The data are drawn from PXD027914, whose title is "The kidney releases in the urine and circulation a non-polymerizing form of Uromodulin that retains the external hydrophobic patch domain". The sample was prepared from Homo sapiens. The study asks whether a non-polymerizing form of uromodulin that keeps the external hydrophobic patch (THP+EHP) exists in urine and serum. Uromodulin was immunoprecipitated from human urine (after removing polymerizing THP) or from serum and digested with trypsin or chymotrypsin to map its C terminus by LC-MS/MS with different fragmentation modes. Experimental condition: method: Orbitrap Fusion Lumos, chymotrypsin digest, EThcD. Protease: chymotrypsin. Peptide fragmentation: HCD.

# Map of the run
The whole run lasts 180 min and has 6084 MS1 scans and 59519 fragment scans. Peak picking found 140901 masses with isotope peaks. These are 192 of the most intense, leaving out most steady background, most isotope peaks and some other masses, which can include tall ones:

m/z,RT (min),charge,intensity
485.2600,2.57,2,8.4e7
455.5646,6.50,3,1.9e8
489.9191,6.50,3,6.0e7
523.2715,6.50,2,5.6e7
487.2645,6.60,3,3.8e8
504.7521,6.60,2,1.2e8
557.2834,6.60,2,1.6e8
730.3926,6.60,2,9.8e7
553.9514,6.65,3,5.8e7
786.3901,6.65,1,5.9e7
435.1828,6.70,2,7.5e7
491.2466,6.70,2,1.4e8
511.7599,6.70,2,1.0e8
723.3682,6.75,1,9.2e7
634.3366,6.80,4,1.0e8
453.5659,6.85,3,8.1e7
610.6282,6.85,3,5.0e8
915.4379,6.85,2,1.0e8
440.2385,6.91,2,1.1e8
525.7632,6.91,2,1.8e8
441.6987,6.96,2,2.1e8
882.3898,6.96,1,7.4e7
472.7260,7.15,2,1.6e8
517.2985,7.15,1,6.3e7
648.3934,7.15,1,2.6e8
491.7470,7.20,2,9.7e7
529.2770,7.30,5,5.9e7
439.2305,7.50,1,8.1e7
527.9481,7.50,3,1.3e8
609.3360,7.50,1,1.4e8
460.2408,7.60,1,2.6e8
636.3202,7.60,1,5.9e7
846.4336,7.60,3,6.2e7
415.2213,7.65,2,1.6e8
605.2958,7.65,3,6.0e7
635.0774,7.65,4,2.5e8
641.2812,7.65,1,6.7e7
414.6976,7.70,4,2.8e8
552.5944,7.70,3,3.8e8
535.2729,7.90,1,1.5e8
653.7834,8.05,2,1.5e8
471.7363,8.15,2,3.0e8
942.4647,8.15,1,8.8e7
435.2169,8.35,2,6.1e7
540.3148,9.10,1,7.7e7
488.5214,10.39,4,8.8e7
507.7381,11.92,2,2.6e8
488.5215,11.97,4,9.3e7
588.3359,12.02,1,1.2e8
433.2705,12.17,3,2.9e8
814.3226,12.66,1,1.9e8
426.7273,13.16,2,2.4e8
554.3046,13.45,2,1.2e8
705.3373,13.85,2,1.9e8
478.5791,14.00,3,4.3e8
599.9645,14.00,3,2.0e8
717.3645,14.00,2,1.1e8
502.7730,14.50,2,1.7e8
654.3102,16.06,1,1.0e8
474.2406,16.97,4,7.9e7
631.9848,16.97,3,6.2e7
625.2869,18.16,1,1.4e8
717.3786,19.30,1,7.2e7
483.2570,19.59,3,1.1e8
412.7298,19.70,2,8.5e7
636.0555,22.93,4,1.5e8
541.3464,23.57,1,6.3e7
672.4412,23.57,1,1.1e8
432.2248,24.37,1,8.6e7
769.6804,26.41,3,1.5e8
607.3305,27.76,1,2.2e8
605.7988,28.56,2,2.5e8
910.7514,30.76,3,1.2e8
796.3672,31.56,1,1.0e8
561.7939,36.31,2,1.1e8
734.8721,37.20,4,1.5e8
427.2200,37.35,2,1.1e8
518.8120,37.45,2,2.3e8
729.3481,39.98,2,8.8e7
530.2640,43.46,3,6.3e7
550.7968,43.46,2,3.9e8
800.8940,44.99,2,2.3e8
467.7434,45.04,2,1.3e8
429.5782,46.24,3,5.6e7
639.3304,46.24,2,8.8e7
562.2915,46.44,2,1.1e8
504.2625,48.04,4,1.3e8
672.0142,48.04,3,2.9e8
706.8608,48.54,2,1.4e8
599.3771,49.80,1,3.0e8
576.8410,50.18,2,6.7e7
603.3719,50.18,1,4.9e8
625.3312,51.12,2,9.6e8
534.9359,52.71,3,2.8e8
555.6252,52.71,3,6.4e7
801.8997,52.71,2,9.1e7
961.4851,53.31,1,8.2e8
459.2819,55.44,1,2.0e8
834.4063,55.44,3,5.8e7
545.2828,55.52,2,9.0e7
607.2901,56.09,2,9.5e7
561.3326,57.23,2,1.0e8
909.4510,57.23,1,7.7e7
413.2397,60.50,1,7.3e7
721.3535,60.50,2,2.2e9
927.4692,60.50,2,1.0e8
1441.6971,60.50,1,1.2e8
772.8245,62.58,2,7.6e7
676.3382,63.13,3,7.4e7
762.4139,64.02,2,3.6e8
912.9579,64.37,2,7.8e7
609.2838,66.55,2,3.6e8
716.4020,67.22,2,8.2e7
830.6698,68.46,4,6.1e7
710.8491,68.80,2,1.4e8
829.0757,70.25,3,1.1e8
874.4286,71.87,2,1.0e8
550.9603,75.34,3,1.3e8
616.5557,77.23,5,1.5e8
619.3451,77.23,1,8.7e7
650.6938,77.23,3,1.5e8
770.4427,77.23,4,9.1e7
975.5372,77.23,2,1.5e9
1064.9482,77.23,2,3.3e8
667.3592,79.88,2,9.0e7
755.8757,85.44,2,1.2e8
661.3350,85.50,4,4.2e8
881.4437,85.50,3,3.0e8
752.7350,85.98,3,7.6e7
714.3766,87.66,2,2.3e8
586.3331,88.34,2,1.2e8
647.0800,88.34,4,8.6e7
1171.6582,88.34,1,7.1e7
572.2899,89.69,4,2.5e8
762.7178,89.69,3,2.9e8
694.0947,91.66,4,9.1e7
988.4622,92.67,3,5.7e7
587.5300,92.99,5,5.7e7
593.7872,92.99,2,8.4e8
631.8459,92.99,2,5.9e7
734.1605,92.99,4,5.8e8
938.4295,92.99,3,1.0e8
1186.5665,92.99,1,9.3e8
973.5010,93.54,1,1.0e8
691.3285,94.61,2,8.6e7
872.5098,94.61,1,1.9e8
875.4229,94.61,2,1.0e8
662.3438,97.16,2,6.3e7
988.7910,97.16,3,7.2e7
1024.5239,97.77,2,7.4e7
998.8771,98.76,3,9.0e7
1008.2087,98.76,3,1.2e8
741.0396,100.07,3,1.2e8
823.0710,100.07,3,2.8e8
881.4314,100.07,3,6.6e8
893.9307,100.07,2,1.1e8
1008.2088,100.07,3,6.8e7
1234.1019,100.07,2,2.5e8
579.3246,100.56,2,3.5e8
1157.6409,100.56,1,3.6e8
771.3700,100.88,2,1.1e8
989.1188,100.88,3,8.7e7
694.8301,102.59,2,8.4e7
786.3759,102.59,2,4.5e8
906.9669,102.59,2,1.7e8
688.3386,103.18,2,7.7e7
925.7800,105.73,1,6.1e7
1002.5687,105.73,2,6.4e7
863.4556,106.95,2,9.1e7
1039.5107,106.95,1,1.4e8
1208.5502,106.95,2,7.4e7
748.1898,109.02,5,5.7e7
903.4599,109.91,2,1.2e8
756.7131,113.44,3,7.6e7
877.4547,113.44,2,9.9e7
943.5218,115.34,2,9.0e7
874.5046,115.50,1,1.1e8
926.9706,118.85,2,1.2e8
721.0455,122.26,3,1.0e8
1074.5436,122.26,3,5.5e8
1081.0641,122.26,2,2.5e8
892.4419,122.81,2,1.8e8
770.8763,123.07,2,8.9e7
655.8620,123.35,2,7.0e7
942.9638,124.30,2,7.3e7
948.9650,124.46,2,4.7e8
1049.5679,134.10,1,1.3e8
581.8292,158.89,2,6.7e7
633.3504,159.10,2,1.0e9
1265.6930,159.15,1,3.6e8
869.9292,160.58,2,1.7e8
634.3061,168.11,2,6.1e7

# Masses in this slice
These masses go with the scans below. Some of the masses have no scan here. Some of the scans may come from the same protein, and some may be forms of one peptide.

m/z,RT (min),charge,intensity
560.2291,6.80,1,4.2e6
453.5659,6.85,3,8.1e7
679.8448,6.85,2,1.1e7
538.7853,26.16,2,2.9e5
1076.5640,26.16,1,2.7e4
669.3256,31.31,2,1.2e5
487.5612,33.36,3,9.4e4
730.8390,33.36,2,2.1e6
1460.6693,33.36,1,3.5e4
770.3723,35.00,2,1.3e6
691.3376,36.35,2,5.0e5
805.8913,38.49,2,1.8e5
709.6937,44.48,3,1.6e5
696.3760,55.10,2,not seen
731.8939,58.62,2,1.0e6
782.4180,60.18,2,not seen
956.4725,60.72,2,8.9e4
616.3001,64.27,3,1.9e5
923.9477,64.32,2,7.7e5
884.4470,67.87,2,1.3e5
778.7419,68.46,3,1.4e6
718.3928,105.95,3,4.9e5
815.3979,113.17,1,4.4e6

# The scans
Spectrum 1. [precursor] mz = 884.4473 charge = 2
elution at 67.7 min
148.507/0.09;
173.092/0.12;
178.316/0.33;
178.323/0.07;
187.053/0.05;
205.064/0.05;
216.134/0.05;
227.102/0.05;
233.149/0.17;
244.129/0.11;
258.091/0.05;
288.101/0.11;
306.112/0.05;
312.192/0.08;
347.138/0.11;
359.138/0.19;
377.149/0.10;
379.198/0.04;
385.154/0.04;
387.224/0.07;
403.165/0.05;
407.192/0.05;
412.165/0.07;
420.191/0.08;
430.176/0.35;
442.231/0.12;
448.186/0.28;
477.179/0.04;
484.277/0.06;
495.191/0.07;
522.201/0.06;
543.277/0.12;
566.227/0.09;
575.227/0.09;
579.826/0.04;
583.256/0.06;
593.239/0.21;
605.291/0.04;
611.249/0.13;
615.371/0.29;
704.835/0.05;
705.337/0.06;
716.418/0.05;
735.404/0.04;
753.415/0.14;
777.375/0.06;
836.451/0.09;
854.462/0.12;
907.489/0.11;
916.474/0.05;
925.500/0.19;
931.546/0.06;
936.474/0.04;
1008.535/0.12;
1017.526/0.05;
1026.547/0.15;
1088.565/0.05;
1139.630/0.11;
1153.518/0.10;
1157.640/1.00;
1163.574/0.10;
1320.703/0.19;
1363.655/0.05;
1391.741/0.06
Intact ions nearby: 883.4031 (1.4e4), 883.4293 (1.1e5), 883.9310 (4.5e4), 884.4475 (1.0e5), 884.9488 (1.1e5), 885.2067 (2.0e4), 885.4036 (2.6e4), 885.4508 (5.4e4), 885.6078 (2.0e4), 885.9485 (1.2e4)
Peak labels: y2 +TL = 233.149 | y6 = 615.371 | y7 +T = 716.418 | y9 +SK = 931.546 | y11 +PE = 1157.640 | y12 +Y = 1320.703 | y13 +A = 1391.741 | b2 +TC = 205.064 | b3 +T = 306.112 | b4 +A = 377.149 | b5 +A = 448.186 | b6 +Y = 611.249 | b11 = 1153.518 | b13 +PL = 1363.655 | y4-H2O = 387.224 | y11-H2O = 1139.630 | b2-H2O = 187.053 | b3-H2O = 288.101 | b4-H2O = 359.138 | b5-H2O = 430.176 | b6-H2O = 593.239 | a5 = 420.191 | a6 = 583.256 | int(TA) = 173.092 | int(SK) = 216.134 | int(PE) = 227.102 | int(TAA) = 244.129 | int(TPL) = 312.192 | int(CTAA) = 347.138 | int(TAAY) = 407.192 | int(PESK) = 442.231 | int(PLTAT) = 484.277 | int(PESKT) = 543.277
Sequence: TCTAAYPESKTPLTATL
Reliability: secure

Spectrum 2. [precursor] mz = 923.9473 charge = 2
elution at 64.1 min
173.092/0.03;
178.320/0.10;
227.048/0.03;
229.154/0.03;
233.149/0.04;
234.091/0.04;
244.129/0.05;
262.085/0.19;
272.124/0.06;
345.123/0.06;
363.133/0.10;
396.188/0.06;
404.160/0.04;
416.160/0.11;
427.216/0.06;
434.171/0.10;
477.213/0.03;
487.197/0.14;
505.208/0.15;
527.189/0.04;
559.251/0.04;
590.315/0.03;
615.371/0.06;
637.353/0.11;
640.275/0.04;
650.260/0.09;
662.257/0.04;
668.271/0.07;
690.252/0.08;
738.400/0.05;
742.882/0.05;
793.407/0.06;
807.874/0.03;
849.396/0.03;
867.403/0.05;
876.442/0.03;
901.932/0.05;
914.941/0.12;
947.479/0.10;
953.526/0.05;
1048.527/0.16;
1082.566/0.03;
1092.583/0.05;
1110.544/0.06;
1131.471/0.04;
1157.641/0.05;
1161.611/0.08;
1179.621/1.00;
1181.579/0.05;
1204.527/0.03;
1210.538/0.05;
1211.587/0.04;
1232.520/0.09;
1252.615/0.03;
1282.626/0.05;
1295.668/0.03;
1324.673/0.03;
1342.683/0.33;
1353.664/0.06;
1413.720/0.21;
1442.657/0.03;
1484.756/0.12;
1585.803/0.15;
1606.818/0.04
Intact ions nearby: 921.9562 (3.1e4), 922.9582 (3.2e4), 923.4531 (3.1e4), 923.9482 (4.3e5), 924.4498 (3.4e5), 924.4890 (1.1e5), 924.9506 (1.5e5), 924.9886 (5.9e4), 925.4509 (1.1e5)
Relative to scan 1, this peptide measures about 79.00 Da heavier. Shared peaks include scan 1's y2 and y6. Moved by the same mass: that scan's b11 to 1232.520, b13 to 1442.657.
Peak labels: y2 +TL = 233.149 | y6 = 615.371 | y10 = 1082.566 | y11 +P = 1179.621 | y11++ = 590.315 | y12 +Y = 1342.683 | y13 +A = 1413.720 | y14 +A = 1484.756 | y14++ = 742.882 | y15 +T = 1585.803 | y15++ = 793.407 | b2 +TC(+57.02) = 262.085 | b3 +T = 363.133 | b4 +A = 434.171 | b5 +A = 505.208 | b6 +Y = 668.271 | b10 = 1131.471 | b11 +T = 1232.520 | b13 +PL = 1442.657 | b15++ +TA = 807.874 | y11-H2O = 1161.611 | y12-H2O = 1324.673 | b3-H2O = 345.123 | b4-H2O = 416.160 | b5-H2O = 487.197 | b6-H2O = 650.260 | b16-H2O++ = 849.396 | a2 = 234.091 | a5 = 477.213 | a6 = 640.275 | a11 = 1204.527 | prec-H2O++ = 914.941 | int(TA) = 173.092 | int(TAA) = 244.129 | int(C(+57.02)TAA) = 404.160
Sequence: TC(+57.02)TAAYPESKTPLTATL + a sodium ion in place of a proton (+21.982 Da) (site open)
Reliability: probable

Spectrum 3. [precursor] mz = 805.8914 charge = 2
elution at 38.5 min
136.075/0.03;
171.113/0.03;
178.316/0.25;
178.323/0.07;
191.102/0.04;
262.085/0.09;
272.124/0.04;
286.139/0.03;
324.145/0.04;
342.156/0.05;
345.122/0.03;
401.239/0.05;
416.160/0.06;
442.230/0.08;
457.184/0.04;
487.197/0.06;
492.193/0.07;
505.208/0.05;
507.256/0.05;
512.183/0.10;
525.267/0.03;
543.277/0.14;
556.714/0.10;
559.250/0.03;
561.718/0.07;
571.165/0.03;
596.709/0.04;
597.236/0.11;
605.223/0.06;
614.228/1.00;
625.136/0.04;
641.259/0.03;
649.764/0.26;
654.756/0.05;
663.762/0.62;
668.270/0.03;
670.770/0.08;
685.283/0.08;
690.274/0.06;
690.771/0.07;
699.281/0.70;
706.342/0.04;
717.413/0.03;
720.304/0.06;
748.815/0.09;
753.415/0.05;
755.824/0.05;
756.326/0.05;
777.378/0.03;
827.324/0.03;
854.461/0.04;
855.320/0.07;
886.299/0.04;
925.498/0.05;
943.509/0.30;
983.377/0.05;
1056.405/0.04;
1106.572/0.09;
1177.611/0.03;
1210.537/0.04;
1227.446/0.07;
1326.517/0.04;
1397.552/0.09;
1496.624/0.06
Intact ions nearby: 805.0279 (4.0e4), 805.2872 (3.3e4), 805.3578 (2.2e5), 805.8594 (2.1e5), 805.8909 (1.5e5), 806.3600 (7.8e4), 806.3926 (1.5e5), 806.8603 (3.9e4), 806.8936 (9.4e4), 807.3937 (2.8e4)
Relative to scan 2, the neutral mass is about 236.11 Da lighter. The peaks in common include that scan's b2, b5 and b6. Shifted by that mass: that scan's y11 to 943.509 (y9 here), y12 to 1106.572 (y10 here), y13 to 1177.611 (y11 here).
Peak labels: y2 +TA = 191.102 | y4 +PL = 401.239 | y7 +SKT = 717.413 | y9 +PE = 943.509 | y10 +Y = 1106.572 | y11 +A = 1177.611 | b2 +TC(+57.02) = 262.085 | b5 +TAA = 505.208 | b6 +Y = 668.270 | b11 = 1210.537 | y9-H2O = 925.498 | b3-H2O = 345.122 | b4-H2O = 416.160 | b5-H2O = 487.197 | Y immonium = 136.075
Sequence: TC(+57.02)TAAYPESKTPLTA
Reliability: secure

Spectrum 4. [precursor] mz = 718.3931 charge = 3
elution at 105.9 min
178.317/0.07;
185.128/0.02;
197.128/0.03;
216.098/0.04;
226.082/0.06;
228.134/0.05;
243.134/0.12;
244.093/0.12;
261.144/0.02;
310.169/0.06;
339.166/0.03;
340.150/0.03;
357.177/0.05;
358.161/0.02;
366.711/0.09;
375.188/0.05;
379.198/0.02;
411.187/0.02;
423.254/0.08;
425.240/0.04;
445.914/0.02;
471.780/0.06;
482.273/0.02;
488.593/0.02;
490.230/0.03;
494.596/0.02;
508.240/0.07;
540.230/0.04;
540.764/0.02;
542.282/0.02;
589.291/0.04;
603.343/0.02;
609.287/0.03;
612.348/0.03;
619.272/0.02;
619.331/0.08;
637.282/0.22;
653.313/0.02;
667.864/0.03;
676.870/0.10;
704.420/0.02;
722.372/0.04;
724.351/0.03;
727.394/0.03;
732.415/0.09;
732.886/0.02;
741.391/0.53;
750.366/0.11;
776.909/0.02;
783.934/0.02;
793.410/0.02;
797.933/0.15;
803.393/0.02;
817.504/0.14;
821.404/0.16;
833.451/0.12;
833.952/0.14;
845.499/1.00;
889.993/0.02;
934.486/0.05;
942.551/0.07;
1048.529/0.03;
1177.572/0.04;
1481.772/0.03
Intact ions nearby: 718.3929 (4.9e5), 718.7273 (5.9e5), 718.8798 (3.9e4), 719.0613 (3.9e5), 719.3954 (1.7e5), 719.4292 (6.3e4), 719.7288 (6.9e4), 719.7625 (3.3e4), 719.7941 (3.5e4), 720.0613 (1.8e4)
Peak labels: y2 +EL = 261.144 | y3 +N = 375.188 | b4 = 482.273 | b5 +H = 619.331 | b5++ = 310.169 | b6 +L = 732.415 | b6++ = 366.711 | b7 +L = 845.499 | b7++ = 423.254 | b8 +P = 942.551 | b8++ = 471.780 | b11++ +PPS = 612.348 | b12++ +E = 676.870 | b13 +E = 1481.772 | b13++ = 741.391 | b14++ +L = 797.933 | b15++ +A = 833.451 | b16++ +L = 889.993 | y2-H2O = 243.134 | y3-H2O = 357.177 | y3-NH3 = 358.161 | y5-NH3 = 542.282 | b11-H2O++ = 603.343 | b12-H2O++ = 667.864 | a6 = 704.420 | a7 = 817.504 | int(LA) = 185.128 | int(NE-CO) = 216.098 | int(NE-H2O) = 226.082 | int(LN) = 228.134 | int(NE) = 244.093 | int(PPPS) = 379.198 | int(PPSE) = 411.187 | int(PPPSE) = 508.240 | int(PPSEE) = 540.230 | int(PPPSEE) = 637.282 | int(PPSEEL) = 653.313 | b15++ isotope = 833.952
Sequence: RPEVHLLPPPSEELALNEL
Reliability: secure

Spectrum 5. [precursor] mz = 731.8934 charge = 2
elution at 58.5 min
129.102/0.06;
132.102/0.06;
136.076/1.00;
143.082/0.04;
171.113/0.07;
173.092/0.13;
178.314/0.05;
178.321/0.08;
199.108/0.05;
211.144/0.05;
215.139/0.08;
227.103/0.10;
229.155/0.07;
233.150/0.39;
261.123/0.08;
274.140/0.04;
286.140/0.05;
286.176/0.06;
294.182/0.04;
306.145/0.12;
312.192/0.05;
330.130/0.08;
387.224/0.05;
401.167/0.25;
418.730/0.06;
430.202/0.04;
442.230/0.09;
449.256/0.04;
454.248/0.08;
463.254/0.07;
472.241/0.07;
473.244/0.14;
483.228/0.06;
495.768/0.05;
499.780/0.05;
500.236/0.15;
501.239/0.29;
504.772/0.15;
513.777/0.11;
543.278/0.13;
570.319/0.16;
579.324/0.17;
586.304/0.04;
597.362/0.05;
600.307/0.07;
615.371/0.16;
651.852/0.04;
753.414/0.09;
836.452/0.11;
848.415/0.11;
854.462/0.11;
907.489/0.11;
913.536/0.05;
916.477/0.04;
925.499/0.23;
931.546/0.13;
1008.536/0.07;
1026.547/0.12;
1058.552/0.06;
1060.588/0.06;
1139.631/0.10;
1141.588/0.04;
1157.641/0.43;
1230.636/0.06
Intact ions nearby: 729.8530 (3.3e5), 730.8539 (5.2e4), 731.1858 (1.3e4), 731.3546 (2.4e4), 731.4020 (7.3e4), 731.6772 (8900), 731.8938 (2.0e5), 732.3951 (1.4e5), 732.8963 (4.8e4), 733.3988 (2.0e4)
Relative to scan 1, this peptide measures about 305.11 Da lighter. Shared peaks include that scan's y2, y6, y9 and y11. Moved by the same mass: scan 1's b5 to 143.082 (b2 here), b6 to 306.145 (b3 here), b11 to 848.415 (b8 here), b13 to 1058.552 (b10 here).
Peak labels: y1 +L = 132.102 | y2 +T = 233.150 | y6 = 615.371 | y9 +SKT = 931.546 | y10 +E = 1060.588 | y11 +P = 1157.641 | y11++ = 579.324 | b2 +AA = 143.082 | b3 +Y = 306.145 | b8 = 848.415 | b10 +PL = 1058.552 | b12 +TA = 1230.636 | y2-H2O = 215.139 | y3-H2O = 286.176 | y4-H2O = 387.224 | y6-H2O = 597.362 | y9-H2O = 913.536 | y11-H2O = 1139.631 | y11-H2O++ = 570.319 | y12-H2O++ = 651.852 | b11-H2O = 1141.588 | int(TP-CO) = 171.113 | int(TA) = 173.092 | int(TP) = 199.108 | int(PL) = 211.144 | int(PE) = 227.103 | int(YP) = 261.123 | int(TAT) = 274.140 | int(TPL-H2O) = 294.182 | int(TPL) = 312.192 | int(PESK) = 442.230 | int(PESKT) = 543.278 | Y immonium = 136.076
Sequence: AAYPESKTPLTATL
Reliability: secure

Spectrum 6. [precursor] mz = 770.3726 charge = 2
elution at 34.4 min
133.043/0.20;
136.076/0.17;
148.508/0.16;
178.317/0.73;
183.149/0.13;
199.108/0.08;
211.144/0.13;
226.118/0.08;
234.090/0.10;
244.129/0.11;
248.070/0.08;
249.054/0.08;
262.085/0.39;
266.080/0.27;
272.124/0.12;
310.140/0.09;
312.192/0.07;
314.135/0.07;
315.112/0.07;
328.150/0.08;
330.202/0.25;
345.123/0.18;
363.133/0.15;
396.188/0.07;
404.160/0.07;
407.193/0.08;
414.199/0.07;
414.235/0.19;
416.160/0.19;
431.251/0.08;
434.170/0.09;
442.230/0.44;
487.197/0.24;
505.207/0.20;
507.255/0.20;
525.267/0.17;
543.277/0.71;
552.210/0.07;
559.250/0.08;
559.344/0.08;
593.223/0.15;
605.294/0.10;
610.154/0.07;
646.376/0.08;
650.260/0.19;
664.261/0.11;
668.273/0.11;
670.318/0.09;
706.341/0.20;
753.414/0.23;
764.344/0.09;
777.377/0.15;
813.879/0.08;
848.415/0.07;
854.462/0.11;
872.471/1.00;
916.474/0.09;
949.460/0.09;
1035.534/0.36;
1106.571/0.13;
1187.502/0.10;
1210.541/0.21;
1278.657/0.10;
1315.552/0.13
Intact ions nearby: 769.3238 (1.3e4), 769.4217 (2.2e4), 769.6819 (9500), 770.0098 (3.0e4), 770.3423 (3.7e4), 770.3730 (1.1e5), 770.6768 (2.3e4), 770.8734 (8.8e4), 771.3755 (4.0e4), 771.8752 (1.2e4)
Relative to scan 3, this peptide measures about 71.04 Da lighter. The peaks in common include scan 3's b2, b5, b6 and b11. Shifted by that mass: scan 3's y4 to 330.202 (y3 here), y7 to 646.376 (y6 here), y9 to 872.471 (y8 here), y10 to 1035.534 (y9 here), y11 to 1106.571 (y10 here).
Peak labels: y3 +PLT = 330.202 | y4 +T = 431.251 | y5 +K = 559.344 | y6 +S = 646.376 | y8 +PE = 872.471 | y9 +Y = 1035.534 | y10 +A = 1106.571 | y12 +TA = 1278.657 | b2 +TC(+57.02) = 262.085 | b3 +T = 363.133 | b4 +A = 434.170 | b5 +A = 505.207 | b6 +Y = 668.273 | b11 = 1210.541 | y3-H2O = 312.192 | y8-H2O = 854.462 | b3-H2O = 345.123 | b4-H2O = 416.160 | b5-H2O = 487.197 | b6-H2O = 650.260 | a2 = 234.090 | int(PL-CO) = 183.149 | int(TP) = 199.108 | int(PL) = 211.144 | int(TAA-H2O) = 226.118 | int(TAA) = 244.129 | int(PES) = 314.135 | int(C(+57.02)TAA) = 404.160 | int(TAAY) = 407.193 | int(SKTP) = 414.235 | int(PESK) = 442.230 | int(PESKT) = 543.277 | C(cam) immonium = 133.043 | Y immonium = 136.076
Sequence: TC(+57.02)TAAYPESKTPLT
Reliability: secure

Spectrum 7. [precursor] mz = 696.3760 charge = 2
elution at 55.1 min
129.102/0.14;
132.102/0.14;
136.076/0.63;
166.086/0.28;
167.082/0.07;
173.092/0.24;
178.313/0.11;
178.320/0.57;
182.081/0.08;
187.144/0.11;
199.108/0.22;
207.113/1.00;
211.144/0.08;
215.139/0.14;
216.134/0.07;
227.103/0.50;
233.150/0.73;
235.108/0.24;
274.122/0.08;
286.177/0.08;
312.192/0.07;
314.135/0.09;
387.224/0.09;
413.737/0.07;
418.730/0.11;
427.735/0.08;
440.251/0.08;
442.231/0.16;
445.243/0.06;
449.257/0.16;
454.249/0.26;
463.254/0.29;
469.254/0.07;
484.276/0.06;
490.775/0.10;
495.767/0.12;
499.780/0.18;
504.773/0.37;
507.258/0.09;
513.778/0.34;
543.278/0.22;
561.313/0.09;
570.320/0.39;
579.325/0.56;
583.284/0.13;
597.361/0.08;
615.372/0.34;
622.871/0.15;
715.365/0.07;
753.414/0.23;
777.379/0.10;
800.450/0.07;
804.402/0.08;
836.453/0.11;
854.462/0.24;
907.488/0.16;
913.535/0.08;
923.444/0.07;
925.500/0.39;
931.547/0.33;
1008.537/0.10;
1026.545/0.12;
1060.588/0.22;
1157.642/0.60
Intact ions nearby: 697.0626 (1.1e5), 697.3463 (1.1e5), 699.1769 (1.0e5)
Relative to scan 5, this peptide measures about 71.03 Da lighter. The peaks in common include scan 5's y1, y2, y6, y9, y10, y11 and y11++. Shifted by that mass: that scan's b3 to 235.108 (b2 here), b8 to 777.379 (b7 here).
Peak labels: y1 +L = 132.102 | y2 +T = 233.150 | y6 = 615.372 | y9 +SKT = 931.547 | y10 +E = 1060.588 | y11 +P = 1157.642 | y11++ = 579.325 | b2 +AY = 235.108 | b7 = 777.379 | y2-H2O = 215.139 | y3-H2O = 286.177 | y4-H2O = 387.224 | y6-H2O = 597.361 | y9-H2O = 913.535 | y11-H2O++ = 570.320 | a2 = 207.113 | int(TA) = 173.092 | int(TP) = 199.108 | int(PL) = 211.144 | int(SK) = 216.134 | int(PE) = 227.103 | int(TPL) = 312.192 | int(PES) = 314.135 | int(PESK) = 442.231 | int(PLTAT) = 484.276 | int(PESKT) = 543.278 | Y immonium = 136.076
Sequence: AYPESKTPLTATL
Reliability: secure

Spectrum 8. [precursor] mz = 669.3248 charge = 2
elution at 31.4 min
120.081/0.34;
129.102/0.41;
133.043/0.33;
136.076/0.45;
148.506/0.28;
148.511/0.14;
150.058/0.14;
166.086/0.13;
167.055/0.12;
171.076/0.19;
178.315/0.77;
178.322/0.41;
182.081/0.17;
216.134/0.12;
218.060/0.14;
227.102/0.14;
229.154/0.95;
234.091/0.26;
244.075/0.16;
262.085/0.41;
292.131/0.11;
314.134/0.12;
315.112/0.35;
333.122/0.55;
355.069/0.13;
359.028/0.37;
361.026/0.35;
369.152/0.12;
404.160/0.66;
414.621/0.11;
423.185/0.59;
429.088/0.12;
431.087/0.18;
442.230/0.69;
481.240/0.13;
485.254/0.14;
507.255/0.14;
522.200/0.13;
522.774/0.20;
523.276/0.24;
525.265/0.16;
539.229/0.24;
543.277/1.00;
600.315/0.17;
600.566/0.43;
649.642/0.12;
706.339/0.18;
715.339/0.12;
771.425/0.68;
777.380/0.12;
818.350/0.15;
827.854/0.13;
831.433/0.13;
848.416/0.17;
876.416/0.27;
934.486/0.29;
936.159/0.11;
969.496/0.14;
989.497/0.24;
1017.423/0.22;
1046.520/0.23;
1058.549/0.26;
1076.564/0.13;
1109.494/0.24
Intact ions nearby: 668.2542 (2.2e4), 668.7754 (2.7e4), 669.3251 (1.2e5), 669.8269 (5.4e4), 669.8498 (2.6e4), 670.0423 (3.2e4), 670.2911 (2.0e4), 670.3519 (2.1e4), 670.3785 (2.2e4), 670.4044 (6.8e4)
Peak labels: y2 +PL = 229.154 | y7 = 771.425 | y8 +Y = 934.486 | y10 +AA = 1076.564 | b2 +C(+57.02)T = 262.085 | b3 +A = 333.122 | b4 +A = 404.160 | b10 = 1109.494 | y10-H2O = 1058.549 | b2-H2O = 244.075 | b3-H2O = 315.112 | a1 = 133.043 | a2 = 234.091 | int(PES) = 314.134 | int(PESK) = 442.230 | int(PESKT) = 543.277 | Y immonium = 136.076
Sequence: C(+57.02)TAAYPESKTPL
Reliability: probable

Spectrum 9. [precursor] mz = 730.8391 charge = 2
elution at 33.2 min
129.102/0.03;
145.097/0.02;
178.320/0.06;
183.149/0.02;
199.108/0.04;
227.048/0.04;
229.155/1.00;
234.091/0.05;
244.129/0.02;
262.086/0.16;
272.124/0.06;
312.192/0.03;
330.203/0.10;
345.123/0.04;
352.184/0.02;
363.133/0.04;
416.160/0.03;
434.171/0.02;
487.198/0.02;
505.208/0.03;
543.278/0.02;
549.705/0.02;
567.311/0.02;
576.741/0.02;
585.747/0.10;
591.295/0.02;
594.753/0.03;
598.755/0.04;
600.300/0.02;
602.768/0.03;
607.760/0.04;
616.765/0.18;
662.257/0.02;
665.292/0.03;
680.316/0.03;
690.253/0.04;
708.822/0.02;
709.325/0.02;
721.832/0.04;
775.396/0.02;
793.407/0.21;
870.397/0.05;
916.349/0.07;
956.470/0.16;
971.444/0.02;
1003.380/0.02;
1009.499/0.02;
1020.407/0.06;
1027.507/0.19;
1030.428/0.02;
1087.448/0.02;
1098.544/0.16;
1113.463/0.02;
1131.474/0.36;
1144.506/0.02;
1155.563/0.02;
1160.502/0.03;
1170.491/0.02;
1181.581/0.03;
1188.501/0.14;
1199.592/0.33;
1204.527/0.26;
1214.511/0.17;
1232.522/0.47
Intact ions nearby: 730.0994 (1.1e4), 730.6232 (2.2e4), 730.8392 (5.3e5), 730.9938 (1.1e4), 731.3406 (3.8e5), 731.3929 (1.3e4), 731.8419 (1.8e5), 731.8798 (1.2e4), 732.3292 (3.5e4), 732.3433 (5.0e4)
Compared with scan 2, the neutral mass is about 386.22 Da lighter. Recurring here: scan 2's b2, b3, b4, b5, b10 and b11. Shifted by that mass: that scan's y6 to 229.155 (y2 here), y11 to 793.407 (y7 here), y12 to 956.470 (y8 here), y13 to 1027.507 (y9 here), y14 to 1098.544 (y10 here).
Peak labels: y2 +PL = 229.155 | y3 +T = 330.203 | y7 = 793.407 | y8 +Y = 956.470 | y9 +A = 1027.507 | y10 +A = 1098.544 | y11 +T = 1199.592 | y11++ = 600.300 | y12++ +C(+57.02) = 680.316 | b2 +TC(+57.02) = 262.086 | b3 +T = 363.133 | b4 +A = 434.171 | b5 +A = 505.208 | b8 +YPE(+21.98) = 916.349 | b9 +S = 1003.380 | b10 +K = 1131.474 | b11 +T = 1232.522 | b11++ = 616.765 | b12++ +P = 665.292 | y3-H2O = 312.192 | y7-H2O = 775.396 | y9-H2O = 1009.499 | y11-H2O = 1181.581 | y11-H2O++ = 591.295 | b3-H2O = 345.123 | b4-H2O = 416.160 | b5-H2O = 487.198 | b10-H2O = 1113.463 | b11-H2O = 1214.511 | b11-H2O++ = 607.760 | a2 = 234.091 | a11 = 1204.527 | prec-H2O++ = 721.832 | int(TP) = 199.108 | int(TAA) = 244.129
Sequence: TC(+57.02)TAAYPESKTPL + a sodium ion in place of a proton (+21.982 Da) (site open)
Reliability: probable

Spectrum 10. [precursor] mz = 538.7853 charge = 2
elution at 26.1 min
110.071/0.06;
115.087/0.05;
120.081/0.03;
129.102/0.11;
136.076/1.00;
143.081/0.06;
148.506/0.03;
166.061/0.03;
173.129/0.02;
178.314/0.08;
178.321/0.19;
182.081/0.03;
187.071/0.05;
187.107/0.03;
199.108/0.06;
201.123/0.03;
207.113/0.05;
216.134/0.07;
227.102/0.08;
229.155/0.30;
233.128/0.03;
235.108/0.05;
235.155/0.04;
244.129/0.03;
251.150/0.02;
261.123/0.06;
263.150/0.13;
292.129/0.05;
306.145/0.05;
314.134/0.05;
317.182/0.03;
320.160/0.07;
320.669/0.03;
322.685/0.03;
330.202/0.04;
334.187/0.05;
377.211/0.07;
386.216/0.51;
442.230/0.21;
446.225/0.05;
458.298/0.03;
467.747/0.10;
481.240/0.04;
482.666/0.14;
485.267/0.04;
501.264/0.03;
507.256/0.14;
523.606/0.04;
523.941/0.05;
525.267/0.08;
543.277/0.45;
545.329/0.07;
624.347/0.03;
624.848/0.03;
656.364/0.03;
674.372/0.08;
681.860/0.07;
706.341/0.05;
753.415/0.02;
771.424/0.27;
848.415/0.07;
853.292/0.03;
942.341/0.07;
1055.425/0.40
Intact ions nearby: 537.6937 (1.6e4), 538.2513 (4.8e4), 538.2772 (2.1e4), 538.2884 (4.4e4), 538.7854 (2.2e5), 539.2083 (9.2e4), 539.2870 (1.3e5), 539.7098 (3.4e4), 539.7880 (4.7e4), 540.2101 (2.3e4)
Compared with scan 8, this peptide measures about 261.08 Da lighter. Shared peaks include scan 8's y2 and y7. Shifted by that mass: that scan's b4 to 143.081 (b2 here), b10 to 848.415 (b8 here).
Peak labels: y2 +PL = 229.155 | y3 +T = 330.202 | y4 +K = 458.298 | y5 +S = 545.329 | y6 +E = 674.372 | y7 +P = 771.424 | y7++ = 386.216 | y8++ +Y = 467.747 | b2 +AA = 143.081 | b3 +Y = 306.145 | b8 = 848.415 | y6-H2O = 656.364 | y7-H2O = 753.415 | y7-H2O++ = 377.211 | a2 = 115.087 | int(TP) = 199.108 | int(AY-CO) = 207.113 | int(SK) = 216.134 | int(PE) = 227.102 | int(YP-CO) = 233.128 | int(AY) = 235.108 | int(YP) = 261.123 | int(PES) = 314.134 | int(SKT) = 317.182 | int(PESK) = 442.230 | int(ESKT) = 446.225 | int(PESKT) = 543.277 | Y immonium = 136.076
Sequence: AAYPESKTPL
Reliability: secure

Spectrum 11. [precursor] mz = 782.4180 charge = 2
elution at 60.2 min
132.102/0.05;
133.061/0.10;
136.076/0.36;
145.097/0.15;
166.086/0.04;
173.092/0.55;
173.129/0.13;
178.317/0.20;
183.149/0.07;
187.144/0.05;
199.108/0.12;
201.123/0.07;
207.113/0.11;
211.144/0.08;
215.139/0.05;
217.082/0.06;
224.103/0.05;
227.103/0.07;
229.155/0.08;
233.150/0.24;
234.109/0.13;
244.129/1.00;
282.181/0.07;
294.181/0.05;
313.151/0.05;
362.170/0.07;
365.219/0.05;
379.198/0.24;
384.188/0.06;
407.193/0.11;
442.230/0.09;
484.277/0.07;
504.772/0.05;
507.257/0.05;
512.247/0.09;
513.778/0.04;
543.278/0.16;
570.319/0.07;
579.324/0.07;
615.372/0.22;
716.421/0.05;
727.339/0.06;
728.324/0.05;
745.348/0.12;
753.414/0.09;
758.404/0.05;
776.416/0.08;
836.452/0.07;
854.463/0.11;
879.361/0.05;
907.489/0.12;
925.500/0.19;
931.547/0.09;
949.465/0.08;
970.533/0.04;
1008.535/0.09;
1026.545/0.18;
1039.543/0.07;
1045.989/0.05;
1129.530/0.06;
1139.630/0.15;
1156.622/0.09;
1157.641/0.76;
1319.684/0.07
Relative to scan 5, the neutral mass is about 101.05 Da heavier. Recurring here: that scan's y1, y2, y6, y9, y11 and y11++. Moved by the same mass: scan 5's b2 to 244.129 (b3 here), b3 to 407.193 (b4 here), b8 to 949.465 (b9 here).
Peak labels: y1 +L = 132.102 | y2 +T = 233.150 | y6 = 615.372 | y7 +T = 716.421 | y9 +SK = 931.547 | y11 +PE = 1157.641 | y11++ = 579.324 | b2 +TA = 173.092 | b3 +A = 244.129 | b4 +Y = 407.193 | b9 = 949.465 | y2-H2O = 215.139 | y11-H2O = 1139.630 | y11-H2O++ = 570.319 | a2 = 145.097 | a4 = 379.198 | int(PL-CO) = 183.149 | int(TP) = 199.108 | int(PL) = 211.144 | int(ES) = 217.082 | int(PE) = 227.103 | int(PESK) = 442.230 | int(PLTAT) = 484.277 | int(PESKT) = 543.278 | Y immonium = 136.076
Sequence: TAAYPESKTPLTATL
Reliability: secure

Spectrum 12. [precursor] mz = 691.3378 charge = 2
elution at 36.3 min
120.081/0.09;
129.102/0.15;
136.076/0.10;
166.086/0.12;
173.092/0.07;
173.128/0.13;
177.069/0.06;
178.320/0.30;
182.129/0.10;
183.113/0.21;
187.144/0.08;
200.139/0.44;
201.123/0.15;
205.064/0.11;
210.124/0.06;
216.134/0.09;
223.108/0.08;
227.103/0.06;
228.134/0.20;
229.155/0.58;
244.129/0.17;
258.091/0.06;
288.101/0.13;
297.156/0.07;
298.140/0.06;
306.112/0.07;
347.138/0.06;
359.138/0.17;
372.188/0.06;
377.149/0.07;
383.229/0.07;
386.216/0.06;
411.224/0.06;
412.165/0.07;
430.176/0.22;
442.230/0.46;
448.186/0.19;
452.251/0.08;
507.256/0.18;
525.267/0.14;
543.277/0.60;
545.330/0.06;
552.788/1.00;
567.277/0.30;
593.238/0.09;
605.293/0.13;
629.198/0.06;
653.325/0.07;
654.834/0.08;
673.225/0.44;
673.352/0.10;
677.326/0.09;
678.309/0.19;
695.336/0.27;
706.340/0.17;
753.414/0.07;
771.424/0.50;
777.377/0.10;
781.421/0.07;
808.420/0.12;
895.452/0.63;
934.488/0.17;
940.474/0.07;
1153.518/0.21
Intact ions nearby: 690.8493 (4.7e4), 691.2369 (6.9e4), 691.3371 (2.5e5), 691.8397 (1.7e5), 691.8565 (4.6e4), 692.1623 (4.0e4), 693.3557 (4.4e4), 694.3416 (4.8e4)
Against scan 8, this peptide measures about 44.03 Da heavier. Shared peaks include scan 8's y2, y7 and y8. Moved by the same mass: that scan's b2 to 306.112 (b3 here), b3 to 377.149 (b4 here), b4 to 448.186 (b5 here), b10 to 1153.518 (b11 here).
Peak labels: y2 +PL = 229.155 | y5 +SKT = 545.330 | y7 +PE = 771.424 | y7++ = 386.216 | y8 +Y = 934.488 | b2 +TC = 205.064 | b3 +T = 306.112 | b4 +A = 377.149 | b5 +A = 448.186 | b11 = 1153.518 | y7-H2O = 753.414 | b3-H2O = 288.101 | b4-H2O = 359.138 | b5-H2O = 430.176 | b6-H2O = 593.238 | a2 = 177.069 | int(TAA) = 244.129 | int(CTAA) = 347.138 | int(PESK) = 442.230 | int(PESKT) = 543.277 | Y immonium = 136.076
Sequence: TCTAAYPESKTPL
Reliability: secure

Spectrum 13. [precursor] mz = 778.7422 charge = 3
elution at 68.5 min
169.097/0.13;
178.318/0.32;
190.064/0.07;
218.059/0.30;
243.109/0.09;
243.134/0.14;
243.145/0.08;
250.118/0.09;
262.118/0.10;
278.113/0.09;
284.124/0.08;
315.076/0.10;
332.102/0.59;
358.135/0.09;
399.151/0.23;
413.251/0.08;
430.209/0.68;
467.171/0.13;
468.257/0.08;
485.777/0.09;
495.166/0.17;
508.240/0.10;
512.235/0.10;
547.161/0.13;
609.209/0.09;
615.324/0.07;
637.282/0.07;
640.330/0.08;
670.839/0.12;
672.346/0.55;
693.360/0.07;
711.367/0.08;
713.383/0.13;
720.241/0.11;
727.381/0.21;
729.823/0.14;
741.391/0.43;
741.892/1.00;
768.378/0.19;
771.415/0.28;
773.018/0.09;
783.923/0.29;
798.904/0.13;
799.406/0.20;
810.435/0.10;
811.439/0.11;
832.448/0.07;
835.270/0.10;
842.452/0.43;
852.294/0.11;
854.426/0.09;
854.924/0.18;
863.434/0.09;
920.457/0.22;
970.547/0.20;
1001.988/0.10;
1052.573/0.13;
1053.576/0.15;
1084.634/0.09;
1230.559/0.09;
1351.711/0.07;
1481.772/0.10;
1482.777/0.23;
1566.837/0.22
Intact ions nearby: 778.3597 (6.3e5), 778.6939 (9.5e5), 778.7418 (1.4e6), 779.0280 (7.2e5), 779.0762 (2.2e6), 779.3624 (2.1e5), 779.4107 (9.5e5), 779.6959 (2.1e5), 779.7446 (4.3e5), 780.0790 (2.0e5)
Peak labels: y7 = 768.378 | b12++ = 670.839 | b13++ +L = 727.381 | b14 +L = 1566.837 | b14++ = 783.923 | b15++ +P = 832.448 | y2-H2O = 243.134
Sequence: SKSGNTFRPEVHLLPPPSEEL
Reliability: uncertain
Likely interfering peptide: C(+57.02)GNYNQDPADDLKAVGGKPAGW, 3+, precursor 778.36. Ions: b2 = 218.059 | y2 = 262.118 | b3 = 332.102 | y4 = 430.209 | b4 = 495.166 | b5 = 609.209 | y6 = 615.324 | y7 = 672.346 | y8 = 771.415 | y9 = 842.452 | b7 = 852.294 | y10 = 970.547 | y15 = 1481.772

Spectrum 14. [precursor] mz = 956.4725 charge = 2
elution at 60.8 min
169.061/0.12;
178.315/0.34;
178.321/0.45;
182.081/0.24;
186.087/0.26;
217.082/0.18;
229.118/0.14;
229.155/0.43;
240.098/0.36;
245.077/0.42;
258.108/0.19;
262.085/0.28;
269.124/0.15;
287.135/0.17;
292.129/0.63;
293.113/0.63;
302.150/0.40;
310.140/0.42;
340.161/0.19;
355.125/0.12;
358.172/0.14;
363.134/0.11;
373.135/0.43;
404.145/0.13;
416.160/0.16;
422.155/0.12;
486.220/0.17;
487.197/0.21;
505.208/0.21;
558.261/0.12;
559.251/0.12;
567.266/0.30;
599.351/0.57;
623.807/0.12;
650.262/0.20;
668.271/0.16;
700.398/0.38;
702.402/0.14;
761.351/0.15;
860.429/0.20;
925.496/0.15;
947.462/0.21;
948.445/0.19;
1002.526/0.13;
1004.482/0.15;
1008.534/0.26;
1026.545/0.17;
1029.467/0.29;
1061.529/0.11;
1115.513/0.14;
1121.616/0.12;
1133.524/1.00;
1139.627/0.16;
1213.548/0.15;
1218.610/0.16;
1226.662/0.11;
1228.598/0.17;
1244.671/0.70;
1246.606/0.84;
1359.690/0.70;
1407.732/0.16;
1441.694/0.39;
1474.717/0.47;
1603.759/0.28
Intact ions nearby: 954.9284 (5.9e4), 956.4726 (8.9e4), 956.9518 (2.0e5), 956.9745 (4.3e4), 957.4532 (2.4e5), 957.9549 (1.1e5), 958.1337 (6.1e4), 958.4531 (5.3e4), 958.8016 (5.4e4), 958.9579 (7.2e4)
Relative to scan 3, this peptide measures about 301.16 Da heavier. Shared peaks include scan 3's b2, b5 and b6. Moved by the same mass: scan 3's y4 to 702.402 (y7 here), y9 to 1244.671 (y12 here), y10 to 1407.732 (y13 here).
Peak labels: y7 = 702.402 | y12 = 1244.671 | y13 +Y = 1407.732 | b2 +TC(+57.02) = 262.085 | b3 +T = 363.134 | b5 +AA = 505.208 | b6 +Y = 668.271 | y12-H2O = 1226.662 | b4-H2O = 416.160 | b5-H2O = 487.197 | b6-H2O = 650.262 | prec-H2O++ = 947.462
Sequence: TC(+57.02)TAAYPESKTPLTATLS
Reliability: probable

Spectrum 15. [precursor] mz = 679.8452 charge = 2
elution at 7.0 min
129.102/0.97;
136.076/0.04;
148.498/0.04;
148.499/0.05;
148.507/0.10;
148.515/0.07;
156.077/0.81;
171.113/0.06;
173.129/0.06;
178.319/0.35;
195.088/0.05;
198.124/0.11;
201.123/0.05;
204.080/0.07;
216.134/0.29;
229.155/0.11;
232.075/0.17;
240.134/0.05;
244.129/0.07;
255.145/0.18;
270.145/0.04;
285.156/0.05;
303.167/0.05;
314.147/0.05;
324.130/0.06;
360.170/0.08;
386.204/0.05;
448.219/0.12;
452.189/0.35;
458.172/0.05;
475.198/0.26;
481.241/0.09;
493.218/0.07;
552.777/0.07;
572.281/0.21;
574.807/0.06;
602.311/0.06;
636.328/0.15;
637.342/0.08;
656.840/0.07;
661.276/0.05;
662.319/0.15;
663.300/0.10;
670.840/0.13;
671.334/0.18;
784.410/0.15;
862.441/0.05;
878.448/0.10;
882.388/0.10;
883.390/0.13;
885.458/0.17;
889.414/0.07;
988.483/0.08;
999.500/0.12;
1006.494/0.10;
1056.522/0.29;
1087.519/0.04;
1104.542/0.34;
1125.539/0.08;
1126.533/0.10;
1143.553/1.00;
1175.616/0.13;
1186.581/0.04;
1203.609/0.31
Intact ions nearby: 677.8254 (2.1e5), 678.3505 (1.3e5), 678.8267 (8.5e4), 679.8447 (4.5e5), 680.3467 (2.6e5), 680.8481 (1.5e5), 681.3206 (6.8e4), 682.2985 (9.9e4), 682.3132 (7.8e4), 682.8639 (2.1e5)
Peak labels: y1 +H = 156.077 | y2 +V = 255.145 | y4 +PE = 481.241 | y5 +R = 637.342 | y6 +F = 784.410 | y7 +T = 885.458 | y8 +N = 999.500 | y9 +G = 1056.522 | y10 +S = 1143.553 | y10++ = 572.281 | y11++ +K = 636.328 | b2 +SK = 216.134 | b3 +S = 303.167 | b8 = 878.448 | b10 +PE = 1104.542 | b10++ = 552.777 | b11 +V = 1203.609 | b11++ = 602.311 | y10-H2O = 1125.539 | y10-NH3 = 1126.533 | b2-H2O = 198.124 | b3-H2O = 285.156 | b10-NH3 = 1087.519 | b11-NH3 = 1186.581 | a11 = 1175.616 | prec-H2O++ = 670.840 | prec-NH3++ = 671.334
Sequence: SKSGNTFRPEVH
Reliability: secure

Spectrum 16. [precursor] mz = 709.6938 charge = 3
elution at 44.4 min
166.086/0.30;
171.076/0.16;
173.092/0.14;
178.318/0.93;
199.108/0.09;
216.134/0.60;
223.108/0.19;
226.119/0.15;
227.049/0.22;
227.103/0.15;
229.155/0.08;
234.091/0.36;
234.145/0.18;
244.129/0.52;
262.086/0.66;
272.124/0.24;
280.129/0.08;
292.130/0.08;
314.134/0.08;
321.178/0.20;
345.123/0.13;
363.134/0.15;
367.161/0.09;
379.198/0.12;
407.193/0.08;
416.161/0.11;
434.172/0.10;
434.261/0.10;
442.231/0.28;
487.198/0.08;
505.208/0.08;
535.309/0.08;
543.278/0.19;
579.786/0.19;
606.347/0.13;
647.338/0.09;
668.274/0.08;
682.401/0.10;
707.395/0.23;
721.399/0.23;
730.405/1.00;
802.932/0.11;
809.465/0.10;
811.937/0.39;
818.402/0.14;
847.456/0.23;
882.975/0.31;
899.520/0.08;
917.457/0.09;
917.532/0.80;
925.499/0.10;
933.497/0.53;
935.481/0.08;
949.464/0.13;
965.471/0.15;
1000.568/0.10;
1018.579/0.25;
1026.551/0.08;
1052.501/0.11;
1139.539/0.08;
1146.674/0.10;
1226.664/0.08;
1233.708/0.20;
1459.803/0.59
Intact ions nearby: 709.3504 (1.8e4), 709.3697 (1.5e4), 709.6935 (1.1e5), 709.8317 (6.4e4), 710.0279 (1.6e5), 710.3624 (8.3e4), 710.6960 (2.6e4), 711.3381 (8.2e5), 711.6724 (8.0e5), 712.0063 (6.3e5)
Against scan 14, this peptide measures about 215.13 Da heavier. Recurring here: scan 14's b2, b3, b5 and b6. Moved by the same mass: that scan's y7 to 917.532 (y9 here), y12 to 1459.803 (y14 here).
Peak labels: y2 +KS = 234.145 | y3 +S = 321.178 | y4 +L = 434.261 | y5 +T = 535.309 | y6 +A = 606.347 | y7 +T = 707.395 | y9 +PL = 917.532 | y10 +T = 1018.579 | y11 +K = 1146.674 | y12 +S = 1233.708 | y14 +PE = 1459.803 | y14++ = 730.405 | y15++ +Y = 811.937 | y16++ +A = 847.456 | y17++ +A = 882.975 | y18++ +T = 933.497 | b2 +TC(+57.02) = 262.086 | b3 +T = 363.134 | b4 +A = 434.172 | b5 +A = 505.208 | b6 +Y = 668.274 | y2-H2O = 216.134 | y9-H2O = 899.520 | y10-H2O = 1000.568 | y14-H2O++ = 721.399 | y15-H2O++ = 802.932 | b3-H2O = 345.123 | b4-H2O = 416.161 | b5-H2O = 487.198 | a2 = 234.091 | int(TA) = 173.092 | int(TP) = 199.108 | int(TAA-H2O) = 226.119 | int(PE) = 227.103 | int(TAA) = 244.129 | int(PES) = 314.134 | int(TAAY) = 407.193 | int(PESK) = 442.231 | int(PESKT) = 543.278
Sequence: TC(+57.02)TAAYPESKTPLTATLSKS
Reliability: secure

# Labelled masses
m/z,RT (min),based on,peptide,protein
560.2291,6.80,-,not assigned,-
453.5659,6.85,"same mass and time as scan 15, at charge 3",SKSGNTFRPEVH,IGHA1
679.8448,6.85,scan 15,SKSGNTFRPEVH,IGHA1
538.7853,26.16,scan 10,AAYPESKTPL,IGHA1
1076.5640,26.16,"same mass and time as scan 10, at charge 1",AAYPESKTPL,IGHA1
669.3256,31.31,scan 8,C(+57.02)TAAYPESKTPL,IGHA1
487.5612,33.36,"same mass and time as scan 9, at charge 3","TC(+57.02)TAAYPESKTPL and a sodium ion in place of a proton (+21.982 Da), position not fixed by the fragments",IGHA1
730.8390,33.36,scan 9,"TC(+57.02)TAAYPESKTPL, carrying a sodium ion in place of a proton (+21.982 Da) at an undetermined site",IGHA1
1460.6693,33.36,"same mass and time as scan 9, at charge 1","TC(+57.02)TAAYPESKTPL and a sodium ion in place of a proton (+21.982 Da), position not fixed by the fragments",IGHA1
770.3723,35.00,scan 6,TC(+57.02)TAAYPESKTPLT,IGHA1
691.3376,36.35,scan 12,TCTAAYPESKTPL,IGHA1
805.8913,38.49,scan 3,TC(+57.02)TAAYPESKTPLTA,IGHA1
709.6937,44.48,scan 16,TC(+57.02)TAAYPESKTPLTATLSKS,IGHA1
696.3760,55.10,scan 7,AYPESKTPLTATL,IGHA1
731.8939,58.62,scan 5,AAYPESKTPLTATL,IGHA1
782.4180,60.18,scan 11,TAAYPESKTPLTATL,IGHA1
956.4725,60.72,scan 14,TC(+57.02)TAAYPESKTPLTATLS,IGHA1
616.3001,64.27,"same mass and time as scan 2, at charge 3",TC(+57.02)TAAYPESKTPLTATL + a sodium ion in place of a proton (+21.982 Da) (site open),IGHA1
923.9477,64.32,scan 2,TC(+57.02)TAAYPESKTPLTATL + a sodium ion in place of a proton (+21.982 Da) (site open),IGHA1
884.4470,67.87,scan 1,TCTAAYPESKTPLTATL,IGHA1
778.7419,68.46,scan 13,SKSGNTFRPEVHLLPPPSEEL (uncertain),"IGHA1, if the peptide is right"
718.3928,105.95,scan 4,RPEVHLLPPPSEELALNEL,IGHA1 (or a close relative)
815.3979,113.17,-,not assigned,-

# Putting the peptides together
- Scans 1, 2, 3, 4, 5, 6, 7, 8, 9, 10, 11, 12, 14, 15 and 16: 13 peptides of Immunoglobulin heavy constant alpha 1 (IGHA1, P01876). These scans cover residues 203-245 of its 398 residues. 1 of the peptides could also come from a close relative. Scan 13 may belong here too.